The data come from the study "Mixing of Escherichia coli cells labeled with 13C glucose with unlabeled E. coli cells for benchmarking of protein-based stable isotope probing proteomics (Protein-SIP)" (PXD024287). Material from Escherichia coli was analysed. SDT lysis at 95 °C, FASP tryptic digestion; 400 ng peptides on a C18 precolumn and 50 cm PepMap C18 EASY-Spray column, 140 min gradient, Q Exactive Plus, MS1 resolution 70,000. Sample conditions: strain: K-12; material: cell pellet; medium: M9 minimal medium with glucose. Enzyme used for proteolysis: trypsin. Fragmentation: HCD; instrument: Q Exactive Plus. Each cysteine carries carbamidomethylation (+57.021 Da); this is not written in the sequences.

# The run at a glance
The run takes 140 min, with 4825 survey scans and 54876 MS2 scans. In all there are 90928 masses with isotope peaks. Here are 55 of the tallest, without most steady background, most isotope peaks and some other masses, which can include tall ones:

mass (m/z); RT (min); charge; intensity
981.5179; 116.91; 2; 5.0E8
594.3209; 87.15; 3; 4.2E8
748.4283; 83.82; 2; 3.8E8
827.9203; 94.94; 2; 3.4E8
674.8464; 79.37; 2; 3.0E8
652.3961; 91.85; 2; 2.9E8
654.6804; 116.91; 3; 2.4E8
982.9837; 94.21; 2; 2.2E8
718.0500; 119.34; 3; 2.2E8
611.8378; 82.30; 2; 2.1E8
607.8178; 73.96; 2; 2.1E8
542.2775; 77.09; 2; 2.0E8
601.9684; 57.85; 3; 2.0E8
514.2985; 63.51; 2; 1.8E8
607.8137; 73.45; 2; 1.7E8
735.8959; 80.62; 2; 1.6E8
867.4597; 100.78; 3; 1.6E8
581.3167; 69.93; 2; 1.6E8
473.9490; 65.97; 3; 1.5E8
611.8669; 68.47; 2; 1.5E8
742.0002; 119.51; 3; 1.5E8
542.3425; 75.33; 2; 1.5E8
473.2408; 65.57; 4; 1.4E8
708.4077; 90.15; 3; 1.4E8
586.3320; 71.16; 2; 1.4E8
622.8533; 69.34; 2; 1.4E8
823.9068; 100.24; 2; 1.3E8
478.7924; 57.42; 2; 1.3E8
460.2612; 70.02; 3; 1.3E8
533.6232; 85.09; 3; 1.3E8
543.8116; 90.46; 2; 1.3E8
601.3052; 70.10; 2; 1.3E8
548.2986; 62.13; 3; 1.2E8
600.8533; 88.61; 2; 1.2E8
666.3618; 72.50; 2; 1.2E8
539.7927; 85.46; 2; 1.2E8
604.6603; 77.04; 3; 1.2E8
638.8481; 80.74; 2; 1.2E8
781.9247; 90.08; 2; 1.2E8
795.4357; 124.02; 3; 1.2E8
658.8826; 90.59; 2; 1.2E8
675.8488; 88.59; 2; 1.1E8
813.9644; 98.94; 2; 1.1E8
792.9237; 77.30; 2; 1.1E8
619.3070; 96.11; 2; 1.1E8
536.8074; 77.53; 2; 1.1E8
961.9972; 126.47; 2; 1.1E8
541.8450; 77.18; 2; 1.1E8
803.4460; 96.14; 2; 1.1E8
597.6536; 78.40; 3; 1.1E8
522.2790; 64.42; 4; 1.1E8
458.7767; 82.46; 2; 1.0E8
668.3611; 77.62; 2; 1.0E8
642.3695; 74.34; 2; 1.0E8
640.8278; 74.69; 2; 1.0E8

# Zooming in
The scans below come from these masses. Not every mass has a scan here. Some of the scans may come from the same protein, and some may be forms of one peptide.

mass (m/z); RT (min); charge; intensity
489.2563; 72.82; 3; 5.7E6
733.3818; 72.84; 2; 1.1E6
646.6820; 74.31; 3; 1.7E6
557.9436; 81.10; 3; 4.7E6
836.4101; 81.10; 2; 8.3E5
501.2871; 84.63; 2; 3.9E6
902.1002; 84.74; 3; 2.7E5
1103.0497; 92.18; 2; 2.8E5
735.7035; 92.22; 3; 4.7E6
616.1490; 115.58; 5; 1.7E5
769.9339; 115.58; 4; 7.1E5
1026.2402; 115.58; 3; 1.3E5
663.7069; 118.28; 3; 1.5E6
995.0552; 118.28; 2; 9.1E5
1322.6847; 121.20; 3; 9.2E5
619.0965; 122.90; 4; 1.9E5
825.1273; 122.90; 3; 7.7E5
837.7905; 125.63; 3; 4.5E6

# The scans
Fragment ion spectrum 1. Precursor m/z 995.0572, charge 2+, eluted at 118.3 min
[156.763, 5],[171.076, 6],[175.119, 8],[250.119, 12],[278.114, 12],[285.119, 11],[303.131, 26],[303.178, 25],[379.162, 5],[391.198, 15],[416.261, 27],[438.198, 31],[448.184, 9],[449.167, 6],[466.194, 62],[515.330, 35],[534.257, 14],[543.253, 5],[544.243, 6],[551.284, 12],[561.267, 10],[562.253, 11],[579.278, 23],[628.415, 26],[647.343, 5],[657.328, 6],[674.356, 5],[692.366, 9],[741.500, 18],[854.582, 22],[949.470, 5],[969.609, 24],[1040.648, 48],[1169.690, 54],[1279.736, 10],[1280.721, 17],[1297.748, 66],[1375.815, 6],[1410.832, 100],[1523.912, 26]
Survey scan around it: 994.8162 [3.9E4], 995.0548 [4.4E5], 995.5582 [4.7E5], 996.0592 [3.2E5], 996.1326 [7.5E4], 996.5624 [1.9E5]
Ions assigned:
y13: 1410.83
y12: 1297.75
b4: 466.19
y11: 1169.69
y10: 1040.65
y5: 515.33
a4: 438.20
y4: 416.26
y6: 628.42
y14: 1523.91
b3: 303.13
y3: 303.18
y9: 969.61
b5: 579.28
y8: 854.58
y7: 741.50
y12-NH3: 1280.72
int NYI: 391.20
int NY-CO: 250.12
a5: 551.28
int NY: 278.11
b5-NH3: 562.25
b3-H2O: 285.12
b5-H2O: 561.27
y12-H2O: 1279.74
b6: 692.37
b4-H2O: 448.18
y1: 175.12
b4-NH3: 449.17
b2-H2O: 171.08
b8: 949.47
b6-H2O: 674.36
int TNY: 379.16
Proposed peptide: STNYILQEADLLIVLGAR - 99%
From: Acetolactate synthase isozyme 1 large subunit (ilvB, P08142)

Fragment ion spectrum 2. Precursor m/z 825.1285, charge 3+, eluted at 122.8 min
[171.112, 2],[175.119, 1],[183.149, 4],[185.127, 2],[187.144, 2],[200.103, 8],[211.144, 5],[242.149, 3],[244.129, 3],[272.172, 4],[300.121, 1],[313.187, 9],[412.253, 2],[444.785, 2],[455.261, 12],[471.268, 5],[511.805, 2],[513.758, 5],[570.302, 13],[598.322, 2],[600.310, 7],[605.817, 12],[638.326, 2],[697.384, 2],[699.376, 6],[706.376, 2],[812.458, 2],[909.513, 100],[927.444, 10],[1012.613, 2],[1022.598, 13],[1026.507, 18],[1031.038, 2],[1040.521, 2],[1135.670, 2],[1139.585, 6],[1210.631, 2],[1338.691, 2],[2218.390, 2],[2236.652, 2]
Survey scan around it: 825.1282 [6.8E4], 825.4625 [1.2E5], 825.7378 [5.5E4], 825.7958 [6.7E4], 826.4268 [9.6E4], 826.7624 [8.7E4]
Ions assigned:
y8: 909.51
b10: 1026.51
y9: 1022.60
y8 2+: 455.26
b9: 927.44
int AIQ: 313.19
int QA: 200.10
y5: 600.31
b11: 1139.59
y6: 699.38
int IP: 211.14
y4: 471.27
int IP-CO: 183.15
y2: 272.17
int IQ: 242.15
int AI: 185.13
b7: 697.38
b13: 1338.69
y10: 1135.67
b12: 1210.63
b2: 171.11
b4: 412.25
b6: 598.32
y7: 812.46
y9 2+: 511.81
y1: 175.12
Proposed peptide: VAIQADVDDVLAQLIPLVEAQPR - 99%
From: Acetolactate synthase isozyme 1 large subunit (ilvB, P08142)

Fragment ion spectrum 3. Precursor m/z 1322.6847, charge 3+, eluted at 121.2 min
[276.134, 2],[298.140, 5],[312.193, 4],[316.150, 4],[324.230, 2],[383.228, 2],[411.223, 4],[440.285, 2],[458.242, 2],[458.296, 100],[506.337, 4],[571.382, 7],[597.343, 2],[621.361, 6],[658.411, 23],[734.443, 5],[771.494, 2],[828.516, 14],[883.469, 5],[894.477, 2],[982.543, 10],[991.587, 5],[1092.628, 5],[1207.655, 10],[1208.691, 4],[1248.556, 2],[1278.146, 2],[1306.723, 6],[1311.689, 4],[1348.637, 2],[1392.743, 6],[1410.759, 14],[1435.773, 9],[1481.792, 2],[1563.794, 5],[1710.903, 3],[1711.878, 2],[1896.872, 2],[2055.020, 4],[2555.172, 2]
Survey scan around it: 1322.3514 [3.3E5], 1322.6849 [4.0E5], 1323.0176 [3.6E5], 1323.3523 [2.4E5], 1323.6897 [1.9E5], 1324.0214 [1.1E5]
Ions assigned:
y4: 458.30
y6: 658.41
y8: 828.52
b13: 1410.76
y11: 1207.66
y13: 1435.77
y5: 571.38
y12: 1306.72
b13-H2O: 1392.74
b6-H2O: 621.36
y10: 1092.63
b3-H2O: 298.14
y9: 991.59
b7-H2O: 734.44
int PIT: 312.19
b12: 1311.69
y19: 2055.02
b3: 316.15
b4-H2O: 411.22
y15: 1710.90
int PLICI: 597.34
int IPL: 324.23
b8-H2O: 894.48
y7: 771.49
int FQ: 276.13
y4-H2O: 440.29
Proposed peptide: LDSIPLICITGQVPASMIGTDAFQEVDTYGISIPITK via the M+2 peak - 90%
From: Acetolactate synthase isozyme 1 large subunit (ilvB, P08142)

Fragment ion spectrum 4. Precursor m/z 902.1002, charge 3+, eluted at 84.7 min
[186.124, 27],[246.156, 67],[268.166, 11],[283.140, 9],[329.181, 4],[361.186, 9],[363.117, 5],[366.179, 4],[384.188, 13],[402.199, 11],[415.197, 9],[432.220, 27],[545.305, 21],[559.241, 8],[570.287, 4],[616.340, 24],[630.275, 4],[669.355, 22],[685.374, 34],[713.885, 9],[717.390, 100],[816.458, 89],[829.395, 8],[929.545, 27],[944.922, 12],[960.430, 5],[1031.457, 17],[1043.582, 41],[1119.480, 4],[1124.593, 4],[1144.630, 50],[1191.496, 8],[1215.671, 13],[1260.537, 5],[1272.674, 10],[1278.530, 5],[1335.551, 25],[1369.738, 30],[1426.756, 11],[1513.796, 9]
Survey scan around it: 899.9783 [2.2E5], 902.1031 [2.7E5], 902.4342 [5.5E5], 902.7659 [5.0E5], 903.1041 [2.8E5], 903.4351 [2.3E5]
Ions assigned:
y7: 717.39
y8: 816.46
y2: 246.16
y11: 1144.63
y10: 1043.58
y14 2+: 685.37
y14: 1369.74
int GK: 186.12
y4: 432.22
y9: 929.55
b13: 1335.55
y6: 616.34
b7: 669.36
y5: 545.31
b10: 1031.46
y12: 1215.67
b4-H2O: 384.19
b19 2+: 944.92
y15: 1426.76
b4: 402.20
int PAV: 268.17
y16: 1513.80
y15 2+: 713.89
int GPGA: 283.14
y3: 361.19
b8 2+: 415.20
int PAVCM: 559.24
b8: 829.40
b11: 1191.50
int CMA: 363.12
b12: 1278.53
b9: 960.43
int PAVCMA: 630.28
int TNL: 329.18
b6: 570.29
Proposed peptide: TDGKPAVCMACSGPGATNLVTAIADAR - 99%
From: Acetolactate synthase isozyme 1 large subunit (ilvB, P08142)

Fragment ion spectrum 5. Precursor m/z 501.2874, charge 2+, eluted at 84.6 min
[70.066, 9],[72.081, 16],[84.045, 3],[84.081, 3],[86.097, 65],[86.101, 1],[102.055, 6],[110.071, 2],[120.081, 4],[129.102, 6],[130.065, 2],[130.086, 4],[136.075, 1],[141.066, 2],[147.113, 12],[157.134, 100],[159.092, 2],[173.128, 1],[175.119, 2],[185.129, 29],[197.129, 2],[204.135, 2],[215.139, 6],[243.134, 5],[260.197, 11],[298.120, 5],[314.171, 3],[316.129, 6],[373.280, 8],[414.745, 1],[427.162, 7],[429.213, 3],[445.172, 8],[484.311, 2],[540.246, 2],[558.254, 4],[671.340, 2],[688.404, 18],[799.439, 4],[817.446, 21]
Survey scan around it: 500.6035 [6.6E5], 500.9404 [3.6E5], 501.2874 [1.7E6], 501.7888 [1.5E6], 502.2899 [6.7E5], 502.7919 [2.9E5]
Ions assigned:
a2: 157.13
L/I immonium: 86.10
b2: 185.13
y6: 817.45
y5: 688.40
y1: 147.11
y2: 260.20
int EWE: 445.17
y3: 373.28
int EWE-H2O: 427.16
int LE-CO: 215.14
int EW: 316.13
y1-H2O: 129.10
E immonium: 102.06
int LE: 243.13
int EW-H2O: 298.12
y1-NH3: 130.09
int LEWE: 558.25
y6-H2O: 799.44
int LEW: 429.21
E-H2O immonium: 84.05
K-NH3 immonium: 84.08
b3: 314.17
y4-H2O: 484.31
W immonium: 159.09
Proposed peptide: ALEWEILK - 99%
From: Iron uptake system component EfeO (efeO, Q8XAS6)

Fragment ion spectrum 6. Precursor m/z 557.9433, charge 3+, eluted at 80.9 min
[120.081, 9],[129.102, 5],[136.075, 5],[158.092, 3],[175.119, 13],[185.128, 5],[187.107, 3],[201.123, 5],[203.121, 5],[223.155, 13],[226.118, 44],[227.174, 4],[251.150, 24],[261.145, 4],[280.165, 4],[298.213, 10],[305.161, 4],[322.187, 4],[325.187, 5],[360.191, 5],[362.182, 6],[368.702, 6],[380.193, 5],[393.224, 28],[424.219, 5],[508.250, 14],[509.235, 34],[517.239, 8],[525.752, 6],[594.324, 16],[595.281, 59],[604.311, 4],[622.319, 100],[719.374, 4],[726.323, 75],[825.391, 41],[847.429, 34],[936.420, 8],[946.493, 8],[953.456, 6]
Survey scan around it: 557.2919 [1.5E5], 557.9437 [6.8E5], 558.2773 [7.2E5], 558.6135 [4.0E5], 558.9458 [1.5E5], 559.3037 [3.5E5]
Ions assigned:
b5: 622.32
y6: 726.32
y5: 595.28
int PQ: 226.12
y7: 825.39
b4: 509.24
b7: 847.43
y3: 393.22
b2: 251.15
a5: 594.32
y4: 508.25
a2: 223.16
y1: 175.12
F immonium: 120.08
y9-NH3 2+: 517.24
b8: 946.49
y8-NH3: 936.42
y9 2+: 525.75
y8: 953.46
b3-H2O: 362.18
b3: 380.19
int PQV: 325.19
b7 2+: 424.22
b6 2+: 360.19
y2-NH3: 305.16
y2: 322.19
b5-H2O: 604.31
b6: 719.37
y1-NH3: 158.09
Proposed peptide: HIEELPQVMSDAFR - 99%
From: Acetolactate synthase isozyme 1 large subunit (ilvB, P08142)

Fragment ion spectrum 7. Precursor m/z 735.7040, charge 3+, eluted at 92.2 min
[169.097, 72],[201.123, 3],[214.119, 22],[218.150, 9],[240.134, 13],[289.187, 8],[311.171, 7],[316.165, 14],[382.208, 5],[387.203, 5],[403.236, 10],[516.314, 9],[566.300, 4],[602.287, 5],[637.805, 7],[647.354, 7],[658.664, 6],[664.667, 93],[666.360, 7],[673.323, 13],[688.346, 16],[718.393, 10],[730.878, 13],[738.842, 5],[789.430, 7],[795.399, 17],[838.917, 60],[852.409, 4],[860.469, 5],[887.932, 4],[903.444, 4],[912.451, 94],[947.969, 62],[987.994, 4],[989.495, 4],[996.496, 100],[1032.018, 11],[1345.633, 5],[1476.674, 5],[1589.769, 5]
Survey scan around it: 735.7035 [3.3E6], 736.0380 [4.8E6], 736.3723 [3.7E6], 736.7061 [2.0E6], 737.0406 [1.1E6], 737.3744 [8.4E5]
Ions assigned:
y19 2+: 996.50
y17 2+: 912.45
y19 3+: 664.67
int AP: 169.10
y18 2+: 947.97
y16 2+: 838.92
b3: 214.12
y15 2+: 795.40
y20 3+: 688.35
int PAF: 316.17
int AAP: 240.13
y14 2+: 730.88
b13 2+: 673.32
y20 2+: 1032.02
y7: 718.39
y2: 218.15
y5: 516.31
y3: 289.19
y13 2+: 666.36
b4: 311.17
y6: 647.35
y8: 789.43
y9: 860.47
b5: 382.21
b13: 1345.63
int APAF: 387.20
y17-H2O 2+: 903.44
y11 2+: 566.30
y2-NH3: 201.12
Proposed peptide: AAAPAFSEESIRDAAAMINAAK - 99%
From: Acetolactate synthase isozyme 1 large subunit (ilvB, P08142)

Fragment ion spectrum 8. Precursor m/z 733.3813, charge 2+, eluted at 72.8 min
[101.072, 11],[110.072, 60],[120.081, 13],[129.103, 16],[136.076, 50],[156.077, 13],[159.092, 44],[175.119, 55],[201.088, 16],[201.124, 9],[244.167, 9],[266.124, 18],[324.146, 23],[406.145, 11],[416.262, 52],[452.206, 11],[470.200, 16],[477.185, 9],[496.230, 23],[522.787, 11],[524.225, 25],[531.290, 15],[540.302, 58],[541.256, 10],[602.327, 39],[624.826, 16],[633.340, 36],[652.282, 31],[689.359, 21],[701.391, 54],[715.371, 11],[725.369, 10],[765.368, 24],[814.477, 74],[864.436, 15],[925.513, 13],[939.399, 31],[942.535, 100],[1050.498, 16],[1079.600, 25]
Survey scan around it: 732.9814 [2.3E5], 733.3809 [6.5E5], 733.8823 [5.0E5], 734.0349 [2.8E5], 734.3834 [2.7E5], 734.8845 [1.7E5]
Ions assigned:
y8: 942.54
y7: 814.48
H immonium: 110.07
y9 2+: 540.30
y1: 175.12
y6: 701.39
y3: 416.26
W immonium: 159.09
y5: 602.33
y10 2+: 633.34
b5: 652.28
b4: 524.23
y9: 1079.60
b6: 765.37
int WH: 324.15
a4: 496.23
int HQ: 266.12
b2: 201.09
b9: 1050.50
y10-NH3 2+: 624.83
y4: 531.29
b7: 864.44
y8-NH3: 925.51
int WHQ: 452.21
Q immonium: 101.07
Proposed peptide: AEWHQLVADLQR - 99%
From: Acetolactate synthase isozyme 1 large subunit (ilvB, P08142)

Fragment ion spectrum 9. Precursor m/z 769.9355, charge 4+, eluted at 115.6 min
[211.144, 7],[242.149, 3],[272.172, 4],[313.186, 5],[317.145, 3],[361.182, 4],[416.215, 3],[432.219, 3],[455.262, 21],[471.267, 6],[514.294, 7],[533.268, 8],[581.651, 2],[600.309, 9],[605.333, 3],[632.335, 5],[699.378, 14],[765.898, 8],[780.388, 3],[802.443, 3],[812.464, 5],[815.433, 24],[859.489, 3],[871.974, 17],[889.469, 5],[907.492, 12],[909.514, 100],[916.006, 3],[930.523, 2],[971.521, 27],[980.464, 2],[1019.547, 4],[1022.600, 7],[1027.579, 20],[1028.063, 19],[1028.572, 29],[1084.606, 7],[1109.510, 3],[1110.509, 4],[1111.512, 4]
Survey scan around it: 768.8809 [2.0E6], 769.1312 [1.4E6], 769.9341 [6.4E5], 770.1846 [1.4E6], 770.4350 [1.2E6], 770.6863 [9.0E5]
Relative to scan 2, this peptide measures about 603.35 Da heavier. Shared peaks include that scan's y2, y4, y5, y6, y7, y8, y8 2+ and y9.
Ions assigned:
y8: 909.51
b19 2+ isotope: 1028.57
b18 2+: 971.52
b15 2+: 815.43
y8 2+: 455.26
b19 2+: 1028.06
b16 2+: 871.97
y6: 699.38
b17 2+: 907.49
y5: 600.31
b14 2+: 765.90
y9: 1022.60
b20 2+: 1084.61
int IP: 211.14
y4: 471.27
int AIQ: 313.19
y7: 812.46
b19-NH3 2+: 1019.55
y2: 272.17
int IQ: 242.15
b17 3+: 605.33
b16 3+: 581.65
Proposed peptide: IKQPHVAIQADVDDVLAQLIPLVEAQPR - 90%
From: Acetolactate synthase isozyme 1 large subunit (ilvB, P08142)
Probable co-eluting peptide: HEIISEAEAEVAEIQEQFQSGLVTAGER [z=4] - y3 361.18, y4 432.22, y5 533.27, y6 632.34, b7 780.39, y8 802.44, y9 889.47, b9 980.46, b10 1109.51

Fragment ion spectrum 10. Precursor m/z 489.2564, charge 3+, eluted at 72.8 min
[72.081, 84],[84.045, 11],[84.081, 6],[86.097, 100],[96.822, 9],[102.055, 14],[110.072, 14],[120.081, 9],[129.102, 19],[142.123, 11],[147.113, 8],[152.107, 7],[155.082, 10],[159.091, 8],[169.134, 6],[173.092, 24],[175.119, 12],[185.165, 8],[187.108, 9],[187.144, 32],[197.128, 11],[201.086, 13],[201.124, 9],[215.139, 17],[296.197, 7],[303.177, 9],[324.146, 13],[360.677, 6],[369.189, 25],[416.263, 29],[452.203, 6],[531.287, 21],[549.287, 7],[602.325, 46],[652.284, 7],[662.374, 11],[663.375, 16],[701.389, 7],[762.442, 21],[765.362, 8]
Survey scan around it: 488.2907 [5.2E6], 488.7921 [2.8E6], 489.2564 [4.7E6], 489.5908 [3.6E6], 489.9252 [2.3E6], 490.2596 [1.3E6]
The same neutral mass as scan 8, in a different charge state and at about the same time. Recurring here: scan 8's b2, b5, b6, y1, y3, y4, y5 and y6.
Ions assigned:
L/I immonium: 86.10
V immonium: 72.08
y5: 602.33
y3: 416.26
a2: 173.09
y4: 531.29
H immonium: 110.07
E immonium: 102.06
b2: 201.09
int WH: 324.15
y1: 175.12
E-H2O immonium: 84.05
y2: 303.18
W immonium: 159.09
b6: 765.36
b5: 652.28
y6: 701.39
int WHQ: 452.20
Proposed peptide: AEWHQLVADLQR - 99%
From: Acetolactate synthase isozyme 1 large subunit (ilvB, P08142)

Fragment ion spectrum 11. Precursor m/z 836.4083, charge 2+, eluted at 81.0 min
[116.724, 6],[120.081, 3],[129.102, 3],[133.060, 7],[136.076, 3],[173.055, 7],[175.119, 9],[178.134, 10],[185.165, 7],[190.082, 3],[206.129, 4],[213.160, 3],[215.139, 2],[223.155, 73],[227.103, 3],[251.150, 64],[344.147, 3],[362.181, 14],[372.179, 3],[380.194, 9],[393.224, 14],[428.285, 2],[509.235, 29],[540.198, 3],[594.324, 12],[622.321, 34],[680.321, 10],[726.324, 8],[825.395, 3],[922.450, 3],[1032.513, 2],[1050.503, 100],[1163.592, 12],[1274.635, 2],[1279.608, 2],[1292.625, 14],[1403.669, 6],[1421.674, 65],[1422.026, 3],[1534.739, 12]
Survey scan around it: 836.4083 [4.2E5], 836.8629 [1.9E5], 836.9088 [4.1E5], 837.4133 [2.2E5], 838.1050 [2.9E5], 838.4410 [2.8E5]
The same neutral mass as scan 6, in a different charge state and at about the same time. Shared peaks include that scan's b2, b3, b4, b5, y1, y3, y6 and y7.
Ions assigned:
y9: 1050.50
a2: 223.16
y12: 1421.67
b2: 251.15
b5: 622.32
b4: 509.24
b3-H2O: 362.18
y3: 393.22
y11: 1292.63
a5: 594.32
y13: 1534.74
y10: 1163.59
b3: 380.19
y1: 175.12
y6: 726.32
y12-H2O: 1403.67
int IEE: 372.18
F immonium: 120.08
y7: 825.40
y11-H2O: 1274.64
b11: 1279.61
Proposed peptide: HIEELPQVMSDAFR - 99%
From: Acetolactate synthase isozyme 1 large subunit (ilvB, P08142)

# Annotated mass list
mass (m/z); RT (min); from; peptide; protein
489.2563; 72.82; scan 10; AEWHQLVADLQR; ilvB
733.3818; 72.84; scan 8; AEWHQLVADLQR; ilvB
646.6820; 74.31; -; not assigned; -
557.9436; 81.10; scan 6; HIEELPQVMSDAFR; ilvB
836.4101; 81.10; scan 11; HIEELPQVMSDAFR; ilvB
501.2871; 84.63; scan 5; ALEWEILK; efeO
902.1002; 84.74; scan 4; TDGKPAVCMACSGPGATNLVTAIADAR; ilvB
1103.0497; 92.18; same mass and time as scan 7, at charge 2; AAAPAFSEESIRDAAAMINAAK; ilvB
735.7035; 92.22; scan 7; AAAPAFSEESIRDAAAMINAAK; ilvB
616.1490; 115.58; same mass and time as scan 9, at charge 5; IKQPHVAIQADVDDVLAQLIPLVEAQPR; ilvB
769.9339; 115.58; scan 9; IKQPHVAIQADVDDVLAQLIPLVEAQPR; ilvB
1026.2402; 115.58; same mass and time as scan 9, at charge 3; IKQPHVAIQADVDDVLAQLIPLVEAQPR; ilvB
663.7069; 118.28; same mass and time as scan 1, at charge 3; STNYILQEADLLIVLGAR; ilvB
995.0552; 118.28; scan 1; STNYILQEADLLIVLGAR; ilvB
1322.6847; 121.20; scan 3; LDSIPLICITGQVPASMIGTDAFQEVDTYGISIPITK via the M+2 peak; ilvB
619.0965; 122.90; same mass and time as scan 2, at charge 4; VAIQADVDDVLAQLIPLVEAQPR; ilvB
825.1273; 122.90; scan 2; VAIQADVDDVLAQLIPLVEAQPR; ilvB
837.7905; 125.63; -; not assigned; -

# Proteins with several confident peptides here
- Scans 1, 2, 3, 4, 6, 7, 8, 9, 10 and 11: 8 peptides of Acetolactate synthase isozyme 1 large subunit (ilvB, P08142). These scans cover residues 73-136, 143-156, 191-212, 268-285 and 316-355 of its 562 residues.